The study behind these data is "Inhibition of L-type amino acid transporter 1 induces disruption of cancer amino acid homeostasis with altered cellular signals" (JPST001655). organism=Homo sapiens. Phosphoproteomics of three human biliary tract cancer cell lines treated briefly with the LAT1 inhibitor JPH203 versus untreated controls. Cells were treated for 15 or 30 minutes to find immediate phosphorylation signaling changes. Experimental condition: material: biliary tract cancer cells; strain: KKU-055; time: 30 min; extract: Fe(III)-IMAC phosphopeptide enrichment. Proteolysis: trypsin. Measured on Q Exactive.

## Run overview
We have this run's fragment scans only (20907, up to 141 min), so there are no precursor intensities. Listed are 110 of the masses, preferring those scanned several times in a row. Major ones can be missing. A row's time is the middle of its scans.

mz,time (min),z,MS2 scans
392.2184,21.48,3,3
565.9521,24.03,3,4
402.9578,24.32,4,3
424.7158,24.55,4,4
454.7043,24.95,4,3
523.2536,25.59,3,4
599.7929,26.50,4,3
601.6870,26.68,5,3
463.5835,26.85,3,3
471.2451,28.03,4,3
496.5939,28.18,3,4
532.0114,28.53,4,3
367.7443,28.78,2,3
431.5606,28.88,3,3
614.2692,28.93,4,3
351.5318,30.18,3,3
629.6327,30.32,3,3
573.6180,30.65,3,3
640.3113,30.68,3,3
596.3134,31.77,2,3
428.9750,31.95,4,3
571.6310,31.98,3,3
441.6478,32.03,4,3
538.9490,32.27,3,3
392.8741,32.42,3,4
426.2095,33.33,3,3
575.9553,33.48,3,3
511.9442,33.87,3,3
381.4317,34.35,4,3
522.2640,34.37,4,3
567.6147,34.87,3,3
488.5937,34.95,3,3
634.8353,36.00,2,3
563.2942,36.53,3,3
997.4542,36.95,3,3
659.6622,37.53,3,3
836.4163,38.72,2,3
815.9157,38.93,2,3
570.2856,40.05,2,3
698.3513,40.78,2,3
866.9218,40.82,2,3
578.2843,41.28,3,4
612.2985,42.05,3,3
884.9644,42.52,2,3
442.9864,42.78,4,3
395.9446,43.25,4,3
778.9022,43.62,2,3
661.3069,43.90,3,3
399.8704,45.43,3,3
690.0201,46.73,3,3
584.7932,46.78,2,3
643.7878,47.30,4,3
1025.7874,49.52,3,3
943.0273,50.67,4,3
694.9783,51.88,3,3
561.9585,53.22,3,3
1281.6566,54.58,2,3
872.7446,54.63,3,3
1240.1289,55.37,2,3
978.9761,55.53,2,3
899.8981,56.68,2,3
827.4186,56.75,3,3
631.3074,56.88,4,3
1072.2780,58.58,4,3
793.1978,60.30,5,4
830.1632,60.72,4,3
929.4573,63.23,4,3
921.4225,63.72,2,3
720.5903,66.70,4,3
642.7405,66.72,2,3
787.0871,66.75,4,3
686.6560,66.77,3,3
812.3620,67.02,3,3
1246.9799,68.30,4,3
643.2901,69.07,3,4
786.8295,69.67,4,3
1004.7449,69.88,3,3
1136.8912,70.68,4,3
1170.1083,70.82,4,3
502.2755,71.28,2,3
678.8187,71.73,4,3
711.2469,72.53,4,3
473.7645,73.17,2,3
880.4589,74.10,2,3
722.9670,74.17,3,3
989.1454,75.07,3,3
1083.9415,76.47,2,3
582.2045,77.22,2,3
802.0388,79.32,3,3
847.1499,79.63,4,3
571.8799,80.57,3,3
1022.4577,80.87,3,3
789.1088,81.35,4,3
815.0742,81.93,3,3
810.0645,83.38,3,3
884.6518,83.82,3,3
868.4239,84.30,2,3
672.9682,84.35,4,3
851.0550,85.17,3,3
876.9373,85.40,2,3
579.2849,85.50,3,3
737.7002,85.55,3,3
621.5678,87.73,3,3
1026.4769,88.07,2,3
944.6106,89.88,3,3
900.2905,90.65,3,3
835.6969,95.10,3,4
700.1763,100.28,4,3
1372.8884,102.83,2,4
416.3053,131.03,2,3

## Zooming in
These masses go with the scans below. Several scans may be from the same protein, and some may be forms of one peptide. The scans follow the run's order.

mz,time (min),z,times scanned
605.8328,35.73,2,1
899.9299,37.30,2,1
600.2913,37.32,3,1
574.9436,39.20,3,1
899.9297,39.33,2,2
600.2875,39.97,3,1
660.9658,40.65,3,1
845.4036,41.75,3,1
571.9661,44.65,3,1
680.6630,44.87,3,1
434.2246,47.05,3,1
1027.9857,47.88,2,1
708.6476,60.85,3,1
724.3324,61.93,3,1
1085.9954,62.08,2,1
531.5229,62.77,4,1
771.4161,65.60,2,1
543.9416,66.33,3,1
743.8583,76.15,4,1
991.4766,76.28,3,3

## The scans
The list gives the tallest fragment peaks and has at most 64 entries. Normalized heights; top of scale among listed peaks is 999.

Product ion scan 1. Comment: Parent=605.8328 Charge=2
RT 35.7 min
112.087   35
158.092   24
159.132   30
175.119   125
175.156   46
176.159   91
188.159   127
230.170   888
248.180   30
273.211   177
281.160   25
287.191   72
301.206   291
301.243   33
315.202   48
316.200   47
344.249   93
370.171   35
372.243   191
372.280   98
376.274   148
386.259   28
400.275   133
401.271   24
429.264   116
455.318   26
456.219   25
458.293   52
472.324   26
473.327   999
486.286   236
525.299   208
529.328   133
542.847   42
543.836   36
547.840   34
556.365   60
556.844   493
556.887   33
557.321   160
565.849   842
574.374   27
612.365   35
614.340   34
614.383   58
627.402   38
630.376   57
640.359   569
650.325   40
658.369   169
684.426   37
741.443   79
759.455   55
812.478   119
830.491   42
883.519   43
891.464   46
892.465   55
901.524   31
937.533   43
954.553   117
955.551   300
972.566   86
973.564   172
Explained peaks:
230.17  intact tag
273.21  a1
301.21  b1
344.25  a2
372.24  b2
376.27  y1
401.27  a3
429.26  b3
455.32  y2-H2O
458.29  a4
473.33  y2
486.29  b4
529.33  a5
556.37  y3-H3PO4
556.84  prec-H3PO4++
557.32  b5
627.40  y4-H3PO4
640.36  b6-H3PO4
684.43  y5-H3PO4
741.44  y6-H3PO4
812.48  y7-H3PO4
Peptide: [TMT6plex]-AAGGAT[Phospho]PK[TMT6plex], 0.99

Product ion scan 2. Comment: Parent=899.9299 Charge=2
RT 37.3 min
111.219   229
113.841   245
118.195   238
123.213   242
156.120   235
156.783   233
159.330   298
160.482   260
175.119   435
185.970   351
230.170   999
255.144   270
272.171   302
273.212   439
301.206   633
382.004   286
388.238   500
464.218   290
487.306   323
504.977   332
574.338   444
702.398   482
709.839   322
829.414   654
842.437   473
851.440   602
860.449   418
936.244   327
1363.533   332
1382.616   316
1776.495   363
Explained peaks:
175.12  y1
230.17  intact tag
255.14  y2-NH3
272.17  y2
273.21  a1
301.21  b1
388.24  b2
487.31  b3
574.34  b4
702.40  b5
829.41  y8
Peptide: [TMT6plex]-ASVSQTS[Phospho]PQSASSPR, 0.90; or [TMT6plex]-ASVSQT[Phospho]SPQSASSPR, 0.05

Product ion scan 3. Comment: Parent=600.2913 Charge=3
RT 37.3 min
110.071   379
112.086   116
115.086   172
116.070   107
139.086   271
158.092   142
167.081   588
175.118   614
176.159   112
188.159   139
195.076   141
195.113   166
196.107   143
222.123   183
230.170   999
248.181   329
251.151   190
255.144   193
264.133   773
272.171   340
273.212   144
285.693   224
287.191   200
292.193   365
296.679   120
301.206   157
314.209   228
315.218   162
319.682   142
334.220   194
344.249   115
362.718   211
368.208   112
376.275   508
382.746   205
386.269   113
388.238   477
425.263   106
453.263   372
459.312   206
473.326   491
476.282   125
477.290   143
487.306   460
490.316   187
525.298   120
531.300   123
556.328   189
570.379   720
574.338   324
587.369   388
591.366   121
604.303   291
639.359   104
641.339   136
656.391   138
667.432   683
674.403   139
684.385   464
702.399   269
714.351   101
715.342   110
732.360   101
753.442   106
Same neutral mass as scan 2, in a different charge state and at about the same time. Shared peaks include that scan's b1, b2, b3, b4, b5, y1 and y2.
Explained peaks:
112.09  R-NH3 immonium
158.09  y1-NH3
175.12  y1
230.17  intact tag
255.14  y2-NH3
272.17  y2
273.21  a1
301.21  b1
388.24  b2
459.31  a3
487.31  b3
556.33  b4-H2O
574.34  b4
604.30  y6
674.40  a5
684.39  b5-H2O
702.40  b5
714.35  y7-H2O
715.34  y7-NH3
732.36  y7
Peptide: [TMT6plex]-ASVSQTS[Phospho]PQSASSPR, 0.85; or [TMT6plex]-ASVSQT[Phospho]SPQSASSPR, 0.10

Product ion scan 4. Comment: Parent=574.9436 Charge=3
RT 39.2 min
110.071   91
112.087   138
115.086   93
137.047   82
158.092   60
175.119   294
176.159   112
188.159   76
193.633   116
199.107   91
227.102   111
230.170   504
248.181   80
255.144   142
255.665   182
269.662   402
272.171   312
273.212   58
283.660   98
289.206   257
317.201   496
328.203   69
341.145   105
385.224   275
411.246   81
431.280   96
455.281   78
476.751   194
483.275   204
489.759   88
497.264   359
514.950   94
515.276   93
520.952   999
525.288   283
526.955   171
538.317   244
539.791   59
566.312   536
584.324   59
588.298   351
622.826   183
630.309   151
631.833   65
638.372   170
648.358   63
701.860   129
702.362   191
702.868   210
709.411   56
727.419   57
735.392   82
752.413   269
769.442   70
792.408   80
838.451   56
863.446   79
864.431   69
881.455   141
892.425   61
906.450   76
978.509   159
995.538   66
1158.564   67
Explained peaks:
112.09  R-NH3 immonium
158.09  y1-NH3
175.12  y1
230.17  intact tag
255.14  y2-NH3
272.17  y2
289.21  a1
317.20  b1
328.20  y5++
341.15  int(PEN)
385.22  y6++
411.25  y3-NH3
483.28  b3-H3PO4
489.76  y8-NH3++
525.29  y4-NH3
630.31  b4-H3PO4
638.37  y5-NH3
752.41  y6-NH3
769.44  y6
881.46  y7-NH3
978.51  y8-NH3
995.54  y8
Peptide: [TMT6plex]-SPS[Phospho]M[Oxidation]PENLNRPR, 0.95; or [TMT6plex]-S[Phospho]PSM[Oxidation]PENLNRPR, 0.05

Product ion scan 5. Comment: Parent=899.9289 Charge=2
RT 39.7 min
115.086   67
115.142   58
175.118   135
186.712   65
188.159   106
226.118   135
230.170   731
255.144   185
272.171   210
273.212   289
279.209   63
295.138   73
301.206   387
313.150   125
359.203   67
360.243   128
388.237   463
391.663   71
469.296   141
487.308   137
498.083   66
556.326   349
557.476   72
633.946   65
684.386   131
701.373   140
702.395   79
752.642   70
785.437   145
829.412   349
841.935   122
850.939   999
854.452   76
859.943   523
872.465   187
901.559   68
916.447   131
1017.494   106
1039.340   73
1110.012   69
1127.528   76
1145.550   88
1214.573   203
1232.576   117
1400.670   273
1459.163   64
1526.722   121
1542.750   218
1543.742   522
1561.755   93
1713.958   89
Same precursor as scan 2, but 2 min later. A modification may sit on another residue here, which would move the fragments between the two sites. The peaks in common include scan 2's b1, b2, b3, y1, y2 and y8.
Explained peaks:
175.12  y1
226.12  int(PQ)
230.17  intact tag
255.14  y2-NH3
272.17  y2
273.21  a1
295.14  int(SPQ-H2O)
301.21  b1
313.15  int(SPQ)
359.20  y3
360.24  a2
388.24  b2
469.30  b3-H2O
487.31  b3
556.33  b4-H3PO4
684.39  b5-H3PO4
785.44  b6-H3PO4
829.41  y8
850.94  prec-H3PO4++
872.47  b7-H3PO4
916.45  y9
1017.49  y10
1145.55  y11
1214.57  y12-H3PO4
1400.67  y14-H3PO4
Peptide: [TMT6plex]-ASVS[Phospho]QTSPQSASSPR, 0.95

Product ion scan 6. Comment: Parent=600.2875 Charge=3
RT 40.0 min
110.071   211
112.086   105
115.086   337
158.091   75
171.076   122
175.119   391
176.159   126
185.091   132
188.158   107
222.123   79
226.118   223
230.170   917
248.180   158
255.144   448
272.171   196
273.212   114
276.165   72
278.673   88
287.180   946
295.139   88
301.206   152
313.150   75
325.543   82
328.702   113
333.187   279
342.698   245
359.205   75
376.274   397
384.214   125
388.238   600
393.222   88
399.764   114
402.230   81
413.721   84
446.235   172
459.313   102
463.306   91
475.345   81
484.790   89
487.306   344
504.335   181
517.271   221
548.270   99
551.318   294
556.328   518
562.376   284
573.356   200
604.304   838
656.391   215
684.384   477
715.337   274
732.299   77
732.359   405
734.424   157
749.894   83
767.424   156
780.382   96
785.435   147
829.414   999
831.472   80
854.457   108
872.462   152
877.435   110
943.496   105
The same neutral mass as scan 5, at another charge and at about the same time. Shared peaks include scan 5's b1, b2, b3, y1, y2, y3 and y8.
Explained peaks:
112.09  R-NH3 immonium
158.09  y1-NH3
175.12  y1
185.09  int(SP)
226.12  int(PQ)
230.17  intact tag
255.14  y2-NH3
272.17  y2
273.21  a1
295.14  int(SPQ-H2O)
301.21  b1
313.15  int(SPQ)
359.21  y3
388.24  b2
446.24  y4
459.31  a3
487.31  b3
517.27  y5
556.33  b4-H3PO4
604.30  y6
684.38  b5-H3PO4
715.34  y7-NH3
732.36  y7
785.44  b6-H3PO4
829.41  y8
872.46  b7-H3PO4
Peptide: [TMT6plex]-ASVS[Phospho]QTSPQSASSPR, 0.95

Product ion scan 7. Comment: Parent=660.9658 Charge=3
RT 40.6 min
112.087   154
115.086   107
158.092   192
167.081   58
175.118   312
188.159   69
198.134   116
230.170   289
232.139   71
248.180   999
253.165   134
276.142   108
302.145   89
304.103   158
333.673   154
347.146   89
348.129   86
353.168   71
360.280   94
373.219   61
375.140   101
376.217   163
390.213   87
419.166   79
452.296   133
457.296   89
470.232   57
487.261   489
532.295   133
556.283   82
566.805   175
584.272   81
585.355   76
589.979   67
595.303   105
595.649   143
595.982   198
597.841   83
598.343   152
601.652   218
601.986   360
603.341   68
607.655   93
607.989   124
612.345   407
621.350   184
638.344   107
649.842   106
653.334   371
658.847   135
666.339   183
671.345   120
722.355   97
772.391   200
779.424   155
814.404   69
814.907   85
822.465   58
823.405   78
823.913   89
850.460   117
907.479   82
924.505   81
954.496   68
Explained peaks:
112.09  R-NH3 immonium
158.09  y1-NH3
175.12  y1
232.14  y2
470.23  y5-NH3
487.26  y5
Peptide: [Acetyl]-M[Oxidation]AGAGSAAVSGAGT[Phospho]PVAGPTGR, 0.35

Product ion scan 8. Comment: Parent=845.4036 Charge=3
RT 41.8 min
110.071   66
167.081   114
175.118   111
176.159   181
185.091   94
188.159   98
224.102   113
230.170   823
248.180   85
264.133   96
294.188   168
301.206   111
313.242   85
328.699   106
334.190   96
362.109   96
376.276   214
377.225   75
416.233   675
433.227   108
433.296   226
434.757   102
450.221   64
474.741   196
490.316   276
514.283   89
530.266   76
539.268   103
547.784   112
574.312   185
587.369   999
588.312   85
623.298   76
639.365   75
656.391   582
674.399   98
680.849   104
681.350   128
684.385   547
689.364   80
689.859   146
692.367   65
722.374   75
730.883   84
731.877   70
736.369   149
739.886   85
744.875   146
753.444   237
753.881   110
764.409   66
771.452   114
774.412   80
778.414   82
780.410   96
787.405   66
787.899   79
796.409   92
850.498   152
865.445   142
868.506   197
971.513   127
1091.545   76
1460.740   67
Explained peaks:
110.07  H immonium
230.17  intact tag
294.19  y4++
301.21  b1
328.70  y5-H3PO4++
362.11  int(PPS[Phospho])
376.28  y1
377.23  y6-H3PO4++
416.23  b2
433.23  b6-H3PO4++
433.30  y2
474.74  y7++
490.32  y3
587.37  y4
588.31  b9-H3PO4++
656.39  y5-H3PO4
680.85  y11++
681.35  y11++ M+1
692.37  b4-NH3
744.88  b12-H3PO4++
753.44  y6-H3PO4
778.41  b5-H2O
850.50  y7-H3PO4
865.45  b6-H3PO4
Peptide: [TMT6plex]-ADHRSS[Phospho]PNVANQPPS[Phospho]PGGK[TMT6plex], 0.80; or [TMT6plex]-ADHRS[Phospho]SPNVANQPPS[Phospho]PGGK[TMT6plex], 0.20

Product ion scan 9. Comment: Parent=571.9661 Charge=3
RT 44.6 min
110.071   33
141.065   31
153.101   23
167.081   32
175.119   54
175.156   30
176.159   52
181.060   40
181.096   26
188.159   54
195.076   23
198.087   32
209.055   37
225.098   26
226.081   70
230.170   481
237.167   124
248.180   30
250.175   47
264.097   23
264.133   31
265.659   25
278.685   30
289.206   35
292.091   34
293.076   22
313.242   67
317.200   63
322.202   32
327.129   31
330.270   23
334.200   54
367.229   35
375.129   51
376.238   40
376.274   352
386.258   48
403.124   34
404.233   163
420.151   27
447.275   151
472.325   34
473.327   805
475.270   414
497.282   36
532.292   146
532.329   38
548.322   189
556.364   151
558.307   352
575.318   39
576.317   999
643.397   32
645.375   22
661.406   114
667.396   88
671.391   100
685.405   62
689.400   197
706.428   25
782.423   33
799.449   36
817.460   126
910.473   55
Explained peaks:
230.17  intact tag
237.17  y2++
278.69  y3-H3PO4++
289.21  a1
317.20  b1
376.24  a2
376.27  y1
404.23  b2
447.28  a3
473.33  y2
475.27  b3
548.32  a4
556.36  y3-H3PO4
558.31  b4-H2O
576.32  b4
661.41  a5
671.39  b5-H2O
685.41  y4-H3PO4
689.40  b5
799.45  b6-H2O
817.46  b6
Peptide: [TMT6plex]-SSATIQNET[Phospho]PK[TMT6plex], 0.99

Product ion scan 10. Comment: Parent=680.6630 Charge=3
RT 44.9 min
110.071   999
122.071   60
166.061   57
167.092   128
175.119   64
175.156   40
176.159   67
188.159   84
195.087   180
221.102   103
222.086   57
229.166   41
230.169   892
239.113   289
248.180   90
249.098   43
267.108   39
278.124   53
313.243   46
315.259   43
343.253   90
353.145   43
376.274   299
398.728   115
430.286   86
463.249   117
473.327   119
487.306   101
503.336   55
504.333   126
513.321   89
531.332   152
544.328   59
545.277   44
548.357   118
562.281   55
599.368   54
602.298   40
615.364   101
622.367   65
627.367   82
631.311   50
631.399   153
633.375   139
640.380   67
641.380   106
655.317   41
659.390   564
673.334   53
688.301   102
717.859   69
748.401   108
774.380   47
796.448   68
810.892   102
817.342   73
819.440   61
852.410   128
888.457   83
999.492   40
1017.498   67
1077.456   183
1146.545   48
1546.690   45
Explained peaks:
110.07  H immonium
230.17  intact tag
239.11  int(HE-CO)
249.10  int(HE-H2O)
267.11  int(HE)
315.26  a1
343.25  b1
376.27  y1
398.73  b5++
430.29  b2
463.25  b6++
487.31  y2-NH3
503.34  a3
504.33  y2
513.32  b3-H2O
531.33  b3
562.28  b8-H3PO4++
615.36  y3-H2O
631.40  a4
633.38  y3
641.38  b4-H2O
655.32  b10-H3PO4++
659.39  b4
748.40  y4
796.45  b5
819.44  y5
888.46  y6-H3PO4
1017.50  y7-H3PO4
1146.55  y8-H3PO4
Peptide: [TMT6plex]-LSTQHEES[Phospho]ADEQK[TMT6plex], 0.99

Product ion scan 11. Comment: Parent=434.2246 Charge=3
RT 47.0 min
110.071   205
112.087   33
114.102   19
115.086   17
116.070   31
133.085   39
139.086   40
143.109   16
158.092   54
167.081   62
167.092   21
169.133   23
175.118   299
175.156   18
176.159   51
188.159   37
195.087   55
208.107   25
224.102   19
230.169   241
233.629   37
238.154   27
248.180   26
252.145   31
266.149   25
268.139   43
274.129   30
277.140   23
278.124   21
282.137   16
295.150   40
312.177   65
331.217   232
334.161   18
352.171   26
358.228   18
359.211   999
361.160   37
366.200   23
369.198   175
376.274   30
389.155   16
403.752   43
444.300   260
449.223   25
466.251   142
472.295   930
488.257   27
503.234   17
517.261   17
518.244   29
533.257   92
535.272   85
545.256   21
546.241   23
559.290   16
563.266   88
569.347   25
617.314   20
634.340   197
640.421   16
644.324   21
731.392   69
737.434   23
Explained peaks:
110.07  H immonium
112.09  R-NH3 immonium
158.09  y1-NH3
167.09  int(GH-CO)
175.12  y1
195.09  int(GH)
230.17  intact tag
233.63  y4++
268.14  y5-H3PO4++
295.15  y2-NH3
312.18  y2
331.22  a1
352.17  y3-NH3
359.21  b1
366.20  y7-H3PO4++
369.20  y3
444.30  a2
449.22  y4-NH3
466.25  y4
472.30  b2
535.27  y5-H3PO4
569.35  b3
634.34  y6-H3PO4
731.39  y7-H3PO4
737.43  b5-H3PO4
Peptide: [TMT6plex]-ELPVS[Phospho]PGHR, 0.99

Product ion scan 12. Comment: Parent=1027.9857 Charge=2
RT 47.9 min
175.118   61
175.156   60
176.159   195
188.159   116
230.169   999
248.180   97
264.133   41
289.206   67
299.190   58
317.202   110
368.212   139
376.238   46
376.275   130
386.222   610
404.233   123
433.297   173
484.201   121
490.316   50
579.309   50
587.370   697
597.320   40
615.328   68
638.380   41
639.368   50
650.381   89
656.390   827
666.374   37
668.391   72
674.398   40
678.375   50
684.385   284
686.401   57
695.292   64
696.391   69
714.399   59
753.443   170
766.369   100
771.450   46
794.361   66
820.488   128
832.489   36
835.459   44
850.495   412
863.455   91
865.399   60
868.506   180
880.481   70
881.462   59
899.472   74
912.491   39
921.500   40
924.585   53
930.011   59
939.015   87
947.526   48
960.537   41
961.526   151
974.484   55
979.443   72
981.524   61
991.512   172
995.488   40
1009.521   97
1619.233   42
Explained peaks:
230.17  intact tag
289.21  a1
317.20  b1
376.28  y1
386.22  b2-H3PO4
433.30  y2
484.20  b2
490.32  y3
587.37  y4
597.32  b4-H3PO4
656.39  y5-H3PO4
695.29  b4
696.39  b5-H3PO4
753.44  y6-H3PO4
766.37  a5
794.36  b5
850.50  y7-H3PO4
865.40  b6
881.46  b7-H3PO4
979.44  b7
1009.52  b8-H3PO4
Peptide: [TMT6plex]-SS[Phospho]PNVANQPPS[Phospho]PGGK[TMT6plex], 0.98

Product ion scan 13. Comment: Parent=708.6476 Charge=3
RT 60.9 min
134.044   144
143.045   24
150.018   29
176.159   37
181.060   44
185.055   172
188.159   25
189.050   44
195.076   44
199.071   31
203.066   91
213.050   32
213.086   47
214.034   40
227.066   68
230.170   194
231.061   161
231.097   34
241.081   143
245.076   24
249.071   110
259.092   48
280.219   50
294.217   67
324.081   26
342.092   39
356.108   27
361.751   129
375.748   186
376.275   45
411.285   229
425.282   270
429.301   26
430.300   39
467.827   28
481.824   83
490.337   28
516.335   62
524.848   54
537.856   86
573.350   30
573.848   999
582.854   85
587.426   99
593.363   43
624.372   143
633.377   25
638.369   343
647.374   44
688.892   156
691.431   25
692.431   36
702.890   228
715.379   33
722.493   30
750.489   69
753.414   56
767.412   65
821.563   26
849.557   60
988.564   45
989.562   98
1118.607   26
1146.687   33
Explained peaks:
134.04  y1
227.07  int(DE-H2O)
230.17  intact tag
231.06  y2-H2O
231.10  int(EE-CO)
241.08  int(EE-H2O)
245.08  int(DE)
249.07  y2
259.09  int(EE)
294.22  b1++
375.75  b2++
425.28  b3++
481.82  b4++
516.34  b5-H3PO4++
573.85  b6-H3PO4++
587.43  b1
638.37  b7-H3PO4++
702.89  b8-H3PO4++
722.49  a2
750.49  b2
767.41  b9-H3PO4++
821.56  a3
849.56  b3
1146.69  b6-H3PO4
Peptide: [TMT6plex]-K[TMT6plex]YVIS[Phospho]DEEEEDDD, 0.99

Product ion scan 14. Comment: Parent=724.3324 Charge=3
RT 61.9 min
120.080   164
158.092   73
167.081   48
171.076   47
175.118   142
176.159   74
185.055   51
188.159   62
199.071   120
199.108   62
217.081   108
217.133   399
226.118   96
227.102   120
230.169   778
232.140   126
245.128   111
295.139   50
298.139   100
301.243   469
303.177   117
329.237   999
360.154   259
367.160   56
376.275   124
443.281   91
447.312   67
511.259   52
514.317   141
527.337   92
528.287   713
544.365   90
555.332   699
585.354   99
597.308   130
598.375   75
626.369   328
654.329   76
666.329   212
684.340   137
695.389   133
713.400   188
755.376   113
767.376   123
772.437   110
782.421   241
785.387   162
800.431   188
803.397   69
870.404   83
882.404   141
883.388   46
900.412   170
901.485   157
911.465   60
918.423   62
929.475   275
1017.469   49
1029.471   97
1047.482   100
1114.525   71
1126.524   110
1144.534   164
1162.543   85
Explained peaks:
120.08  F immonium
158.09  y1-NH3
175.12  y1
199.07  int(SE-H2O)
199.11  int(PE-CO)
217.08  int(SE)
217.13  int(PF-CO)
226.12  int(PQ)
227.10  int(PE)
230.17  intact tag
232.14  y2
245.13  int(PF)
298.14  int(PEA)
301.24  a1
303.18  y3
329.24  b1
360.15  int(PFD)
511.26  y5-NH3
527.34  a3
528.29  y5
555.33  b3
597.31  y6-H3PO4
598.38  a4
626.37  b4
684.34  y7-H3PO4
695.39  b5-H2O
713.40  b5
772.44  a6
782.42  b6-H2O
785.39  y8-H3PO4
800.43  b6
900.41  y9-H3PO4
901.49  a7
911.47  b7-H2O
929.48  b7
1047.48  y10-H3PO4
1144.53  y11-H3PO4
Peptide: [TMT6plex]-VPEASSEPFDTSS[Phospho]PQAGR, 0.95

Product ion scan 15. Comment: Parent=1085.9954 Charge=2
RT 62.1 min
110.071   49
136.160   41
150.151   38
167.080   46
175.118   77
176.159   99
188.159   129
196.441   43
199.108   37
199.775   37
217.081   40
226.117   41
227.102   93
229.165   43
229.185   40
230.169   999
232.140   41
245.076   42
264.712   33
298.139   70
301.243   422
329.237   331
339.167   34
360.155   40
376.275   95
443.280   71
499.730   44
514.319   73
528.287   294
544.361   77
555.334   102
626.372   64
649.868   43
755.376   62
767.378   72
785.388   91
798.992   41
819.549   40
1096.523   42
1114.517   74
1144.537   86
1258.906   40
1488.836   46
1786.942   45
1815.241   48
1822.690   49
Same neutral mass as scan 14, in a different charge state and at about the same time. Recurring here: that scan's b1, b3, b4, y1, y2 and y5.
Explained peaks:
175.12  y1
230.17  intact tag
232.14  y2
298.14  int(PEA)
301.24  a1
329.24  b1
360.16  int(PFD)
528.29  y5
555.33  b3
626.37  b4
785.39  y8-H3PO4
1144.54  y11-H3PO4
Peptide: [TMT6plex]-VPEASSEPFDTSS[Phospho]PQAGR, 0.70; or [TMT6plex]-VPEASSEPFDT[Phospho]SSPQAGR, 0.10; or [TMT6plex]-VPEASSEPFDTS[Phospho]SPQAGR, 0.10

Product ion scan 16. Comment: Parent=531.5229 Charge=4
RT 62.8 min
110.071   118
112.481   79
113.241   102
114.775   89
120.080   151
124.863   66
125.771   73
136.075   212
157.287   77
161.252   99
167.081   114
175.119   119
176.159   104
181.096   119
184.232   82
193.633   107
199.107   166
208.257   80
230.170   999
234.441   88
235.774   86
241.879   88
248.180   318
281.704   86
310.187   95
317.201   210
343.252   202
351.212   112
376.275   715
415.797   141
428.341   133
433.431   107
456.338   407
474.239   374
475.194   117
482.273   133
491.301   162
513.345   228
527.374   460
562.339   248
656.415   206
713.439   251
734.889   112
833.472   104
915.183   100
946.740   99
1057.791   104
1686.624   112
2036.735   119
Explained peaks:
230.17  intact tag
343.25  b1
376.28  y1
428.34  a2
456.34  b2
491.30  y2
527.37  b3
562.34  y3
656.42  b4
713.44  b5
Peptide: [TMT6plex]-IIAEGAN[Deamidated]GPT[Phospho]TPEADK[TMT6plex], 0.45; or [TMT6plex]-IIAEGANGPTT[Phospho]PEADK[TMT6plex] via the M+1 peak, 0.35; or [TMT6plex]-IIAEGANGPT[Phospho]TPEADK[TMT6plex] via the M+1 peak, 0.05

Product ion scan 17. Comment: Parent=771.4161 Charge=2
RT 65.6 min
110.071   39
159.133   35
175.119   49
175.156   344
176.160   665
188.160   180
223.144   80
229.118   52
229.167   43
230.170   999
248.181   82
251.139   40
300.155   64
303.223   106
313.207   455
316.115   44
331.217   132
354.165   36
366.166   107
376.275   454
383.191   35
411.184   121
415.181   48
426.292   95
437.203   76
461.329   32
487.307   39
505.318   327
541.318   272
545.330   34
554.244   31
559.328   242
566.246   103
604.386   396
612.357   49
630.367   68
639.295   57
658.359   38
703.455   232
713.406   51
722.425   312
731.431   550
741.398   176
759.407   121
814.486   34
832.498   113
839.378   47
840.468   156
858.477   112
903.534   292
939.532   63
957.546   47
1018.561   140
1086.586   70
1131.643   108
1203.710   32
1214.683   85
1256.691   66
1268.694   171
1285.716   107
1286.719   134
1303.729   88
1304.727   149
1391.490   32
Explained peaks:
230.17  intact tag
300.16  int(LDA)
316.12  int(DAE)
376.28  y1
383.19  a1
411.18  b1
415.18  int(DAEV)
426.29  b2-H3PO4
487.31  y2-H2O
505.32  y2
541.32  b3-H3PO4
604.39  y3
612.36  b4-H3PO4
639.30  b3
703.46  y4
722.43  prec-H3PO4++
741.40  b5-H3PO4
814.49  y5-H2O
832.50  y5
839.38  b5
840.47  b6-H3PO4
903.53  y6
939.53  b7-H3PO4
1018.56  y7
1131.64  y8
Peptide: [TMT6plex]-T[Phospho]LDAEVVEK[TMT6plex], 0.99

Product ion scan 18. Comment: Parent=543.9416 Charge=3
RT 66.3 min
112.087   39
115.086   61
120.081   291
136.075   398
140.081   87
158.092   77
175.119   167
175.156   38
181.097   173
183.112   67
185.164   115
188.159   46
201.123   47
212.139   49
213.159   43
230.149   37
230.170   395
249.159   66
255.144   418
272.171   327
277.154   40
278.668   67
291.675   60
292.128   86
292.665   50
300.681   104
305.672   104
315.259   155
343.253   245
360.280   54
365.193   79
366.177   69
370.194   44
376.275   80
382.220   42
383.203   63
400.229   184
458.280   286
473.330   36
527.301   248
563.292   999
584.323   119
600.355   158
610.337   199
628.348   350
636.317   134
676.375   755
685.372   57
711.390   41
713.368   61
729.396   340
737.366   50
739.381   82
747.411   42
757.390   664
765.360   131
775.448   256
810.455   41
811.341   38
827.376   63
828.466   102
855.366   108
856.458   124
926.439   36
Explained peaks:
112.09  R-NH3 immonium
136.08  Y immonium
158.09  y1-NH3
175.12  y1
185.16  int(VI-CO)
213.16  int(VI)
230.17  intact tag
249.16  int(IY-CO)
255.14  y2-NH3
272.17  y2
277.15  int(IY)
292.13  int(YQ)
315.26  a1
343.25  b1
382.22  y3-H2O
383.20  y3-NH3
400.23  y3
458.28  b2
527.30  b3-H3PO4
563.29  y4
628.35  b4-H3PO4
676.38  y5
757.39  b5-H3PO4
775.45  y6
827.38  a5
855.37  b5
856.46  b6-H3PO4
Peptide: [TMT6plex]-IDS[Phospho]TEVIYQPR, 0.80; or [TMT6plex]-IDST[Phospho]EVIYQPR, 0.15

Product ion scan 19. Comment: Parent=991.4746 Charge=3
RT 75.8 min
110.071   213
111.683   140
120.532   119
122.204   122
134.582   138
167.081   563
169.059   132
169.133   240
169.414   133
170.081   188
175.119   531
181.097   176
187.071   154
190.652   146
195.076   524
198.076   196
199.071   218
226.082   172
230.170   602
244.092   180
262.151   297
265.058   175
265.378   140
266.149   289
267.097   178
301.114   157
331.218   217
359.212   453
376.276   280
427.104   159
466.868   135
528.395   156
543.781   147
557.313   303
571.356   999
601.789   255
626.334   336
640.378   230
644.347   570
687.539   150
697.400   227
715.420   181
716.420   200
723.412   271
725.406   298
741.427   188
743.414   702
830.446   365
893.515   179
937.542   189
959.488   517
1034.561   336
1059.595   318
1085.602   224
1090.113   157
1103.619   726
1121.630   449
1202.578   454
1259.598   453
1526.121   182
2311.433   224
Explained peaks:
169.06  int(EG-H2O)
175.12  y1
187.07  int(EG)
226.08  int(EN-H2O)
230.17  intact tag
244.09  int(EN)
262.15  y2
265.06  int(S[Phospho]P)
301.11  int(NEG)
331.22  a1
359.21  b1
557.31  b3
571.36  y5
601.79  y11-NH3++
626.33  b4-H2O
640.38  y6-H3PO4
644.35  b4
715.42  a5
725.41  b5-H2O
741.43  y7-H3PO4
743.41  b5
830.45  b6
937.54  y9-H3PO4
959.49  b7
1121.63  y11-H3PO4
1202.58  b9
1259.60  b10
Peptide: [TMT6plex]-EPTSVSENEGIS[Phospho]TIPSPVTS[Phospho]PVLSR, 0.55; or [TMT6plex]-EPTSVSENEGIST[Phospho]IPSPVTS[Phospho]PVLSR, 0.35

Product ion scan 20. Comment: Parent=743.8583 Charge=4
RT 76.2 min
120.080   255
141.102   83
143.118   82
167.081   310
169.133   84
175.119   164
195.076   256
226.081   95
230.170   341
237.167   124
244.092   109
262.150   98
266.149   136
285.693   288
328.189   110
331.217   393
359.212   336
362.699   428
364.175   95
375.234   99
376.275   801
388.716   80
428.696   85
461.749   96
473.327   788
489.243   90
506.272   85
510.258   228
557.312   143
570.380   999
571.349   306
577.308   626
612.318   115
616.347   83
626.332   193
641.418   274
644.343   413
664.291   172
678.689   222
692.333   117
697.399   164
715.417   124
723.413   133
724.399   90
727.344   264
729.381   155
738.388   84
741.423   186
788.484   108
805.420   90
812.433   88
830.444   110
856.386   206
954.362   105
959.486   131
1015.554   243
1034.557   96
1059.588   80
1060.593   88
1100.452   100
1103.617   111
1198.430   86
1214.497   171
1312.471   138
Explained peaks:
175.12  y1
230.17  intact tag
262.15  y2
331.22  a1
359.21  b1
375.23  y3
557.31  b3
571.35  y5
616.35  a4
626.33  b4-H2O
644.34  b4
741.42  y7-H3PO4
812.43  b6-H2O
830.44  b6
959.49  b7
Peptide: [TMT6plex]-EPTSVSENEGISTIPS[Phospho]PVTS[Phospho]PVLSR, 0.55; or [TMT6plex]-EPTSVSENEGISTIPS[Phospho]PVT[Phospho]SPVLSR, 0.15; or [TMT6plex]-EPTSVSENEGIST[Phospho]IPSPVTS[Phospho]PVLSR, 0.05

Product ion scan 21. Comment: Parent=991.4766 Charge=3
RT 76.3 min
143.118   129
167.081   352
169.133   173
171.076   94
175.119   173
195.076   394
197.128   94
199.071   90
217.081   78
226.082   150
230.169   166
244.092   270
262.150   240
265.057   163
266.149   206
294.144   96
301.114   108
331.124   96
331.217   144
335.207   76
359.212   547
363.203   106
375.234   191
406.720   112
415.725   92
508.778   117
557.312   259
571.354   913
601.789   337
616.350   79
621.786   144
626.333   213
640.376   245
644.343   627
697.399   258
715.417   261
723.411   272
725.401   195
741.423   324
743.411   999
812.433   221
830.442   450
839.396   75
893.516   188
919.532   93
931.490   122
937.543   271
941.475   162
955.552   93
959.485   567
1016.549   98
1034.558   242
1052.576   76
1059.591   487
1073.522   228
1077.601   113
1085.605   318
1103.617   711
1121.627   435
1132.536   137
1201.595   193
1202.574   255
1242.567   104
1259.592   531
Explained peaks:
169.13  int(PV-CO)
175.12  y1
197.13  int(PV)
199.07  int(SE-H2O)
217.08  int(SE)
226.08  int(EN-H2O)
230.17  intact tag
244.09  int(EN)
262.15  y2
265.06  int(S[Phospho]P)
301.11  int(NEG)
331.12  int(SEN)
331.22  a1
359.21  b1
375.23  y3
557.31  b3
571.35  y5
601.79  y11-NH3++
616.35  a4
626.33  b4-H2O
640.38  y6-H3PO4
644.34  b4
715.42  a5
725.40  b5-H2O
741.42  y7-H3PO4
743.41  b5
812.43  b6-H2O
830.44  b6
839.40  y7
931.49  a7
937.54  y9-H3PO4
941.48  b7-H2O
959.49  b7
1073.52  b8
1121.63  y11-H3PO4
1201.60  y11-H2O
1202.57  b9
1242.57  b10-NH3
1259.59  b10
Peptide: [TMT6plex]-EPTSVSENEGIS[Phospho]TIPSPVTS[Phospho]PVLSR, 0.40; or [TMT6plex]-EPTSVSENEGIST[Phospho]IPSPVTS[Phospho]PVLSR, 0.40; or [TMT6plex]-EPTSVSENEGISTIPS[Phospho]PVTS[Phospho]PVLSR, 0.15

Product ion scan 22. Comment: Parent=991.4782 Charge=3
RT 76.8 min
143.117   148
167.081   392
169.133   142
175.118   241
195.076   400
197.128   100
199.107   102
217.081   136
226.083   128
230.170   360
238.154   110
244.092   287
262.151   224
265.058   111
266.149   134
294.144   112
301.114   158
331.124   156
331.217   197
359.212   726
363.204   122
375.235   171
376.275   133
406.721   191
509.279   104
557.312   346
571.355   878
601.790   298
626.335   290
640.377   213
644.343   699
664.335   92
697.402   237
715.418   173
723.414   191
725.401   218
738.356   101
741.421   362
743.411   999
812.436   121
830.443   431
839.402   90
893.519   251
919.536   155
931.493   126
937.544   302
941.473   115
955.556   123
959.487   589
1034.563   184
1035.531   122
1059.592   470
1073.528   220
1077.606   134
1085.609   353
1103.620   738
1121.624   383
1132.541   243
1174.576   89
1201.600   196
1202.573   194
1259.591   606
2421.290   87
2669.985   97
Explained peaks:
169.13  int(PV-CO)
175.12  y1
197.13  int(PV)
199.11  int(PT)
217.08  int(SE)
226.08  int(EN-H2O)
230.17  intact tag
244.09  int(EN)
262.15  y2
265.06  int(S[Phospho]P)
301.11  int(NEG)
331.12  int(SEN)
331.22  a1
359.21  b1
375.24  y3
557.31  b3
571.36  y5
601.79  y11-NH3++
626.34  b4-H2O
640.38  y6-H3PO4
644.34  b4
715.42  a5
725.40  b5-H2O
738.36  y6
741.42  y7-H3PO4
743.41  b5
812.44  b6-H2O
830.44  b6
839.40  y7
931.49  a7
937.54  y9-H3PO4
941.47  b7-H2O
959.49  b7
1073.53  b8
1121.62  y11-H3PO4
1174.58  a9
1201.60  y11-H2O
1202.57  b9
1259.59  b10
Peptide: [TMT6plex]-EPTSVSENEGIS[Phospho]TIPSPVTS[Phospho]PVLSR, 0.45; or [TMT6plex]-EPTSVSENEGIST[Phospho]IPSPVTS[Phospho]PVLSR, 0.30; or [TMT6plex]-EPTSVSENEGISTIPS[Phospho]PVTS[Phospho]PVLSR, 0.20

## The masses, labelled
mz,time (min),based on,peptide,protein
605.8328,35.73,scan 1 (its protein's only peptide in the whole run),[TMT6plex]-AAGGAT[Phospho]PK[TMT6plex],H1-2 (rests on one peptide)
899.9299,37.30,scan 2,[TMT6plex]-ASVSQTS[Phospho]PQSASSPR (site uncertain),RB1CC1
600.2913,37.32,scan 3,[TMT6plex]-ASVSQTS[Phospho]PQSASSPR (site uncertain),RB1CC1
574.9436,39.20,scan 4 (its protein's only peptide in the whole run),[TMT6plex]-SPS[Phospho]M[Oxidation]PENLNRPR (site uncertain),CDC25C (rests on one peptide)
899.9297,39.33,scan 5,[TMT6plex]-ASVS[Phospho]QTSPQSASSPR,RB1CC1
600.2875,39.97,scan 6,[TMT6plex]-ASVS[Phospho]QTSPQSASSPR,RB1CC1
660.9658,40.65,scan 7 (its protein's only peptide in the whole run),[Acetyl]-M[Oxidation]AGAGSAAVSGAGT[Phospho]PVAGPTGR (only a guess),"SNAPIN, if the peptide is right (rests on one peptide)"
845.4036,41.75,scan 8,[TMT6plex]-ADHRSS[Phospho]PNVANQPPS[Phospho]PGGK[TMT6plex] (site uncertain),AFDN
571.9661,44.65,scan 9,[TMT6plex]-SSATIQNET[Phospho]PK[TMT6plex],FAM76B
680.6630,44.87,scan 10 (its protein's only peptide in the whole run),[TMT6plex]-LSTQHEES[Phospho]ADEQK[TMT6plex],ZSCAN21 (rests on one peptide)
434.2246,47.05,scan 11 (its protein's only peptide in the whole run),[TMT6plex]-ELPVS[Phospho]PGHR,NFE2L2 (rests on one peptide)
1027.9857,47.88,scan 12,[TMT6plex]-SS[Phospho]PNVANQPPS[Phospho]PGGK[TMT6plex],AFDN
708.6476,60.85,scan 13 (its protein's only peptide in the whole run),[TMT6plex]-K[TMT6plex]YVIS[Phospho]DEEEEDDD,LEO1 (rests on one peptide)
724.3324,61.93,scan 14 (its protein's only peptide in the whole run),[TMT6plex]-VPEASSEPFDTSS[Phospho]PQAGR,ZHX3 (rests on one peptide)
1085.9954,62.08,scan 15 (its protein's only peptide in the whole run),[TMT6plex]-VPEASSEPFDTSS[Phospho]PQAGR (site uncertain),ZHX3 (rests on one peptide)
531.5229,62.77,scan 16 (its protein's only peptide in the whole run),[TMT6plex]-IIAEGAN[Deamidated]GPT[Phospho]TPEADK[TMT6plex] (modification uncertain),GLUD2 (or a close relative) (rests on one peptide)
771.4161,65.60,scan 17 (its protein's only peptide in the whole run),[TMT6plex]-T[Phospho]LDAEVVEK[TMT6plex],NELFA (rests on one peptide)
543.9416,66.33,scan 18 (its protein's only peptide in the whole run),[TMT6plex]-IDS[Phospho]TEVIYQPR (site uncertain),STK11 (rests on one peptide)
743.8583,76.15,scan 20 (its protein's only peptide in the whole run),[TMT6plex]-EPTSVSENEGISTIPS[Phospho]PVTS[Phospho]PVLSR (uncertain),"DDHD1, if the peptide is right (rests on one peptide)"
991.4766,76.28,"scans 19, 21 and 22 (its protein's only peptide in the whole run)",[TMT6plex]-EPTSVSENEGIS[Phospho]TIPSPVTS[Phospho]PVLSR (site uncertain),DDHD1 (rests on one peptide)

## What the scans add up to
- Scans 8 and 12: 2 peptides of Afadin (AFDN, P55196). These scans cover residues 1168-1186 of its 1824 residues.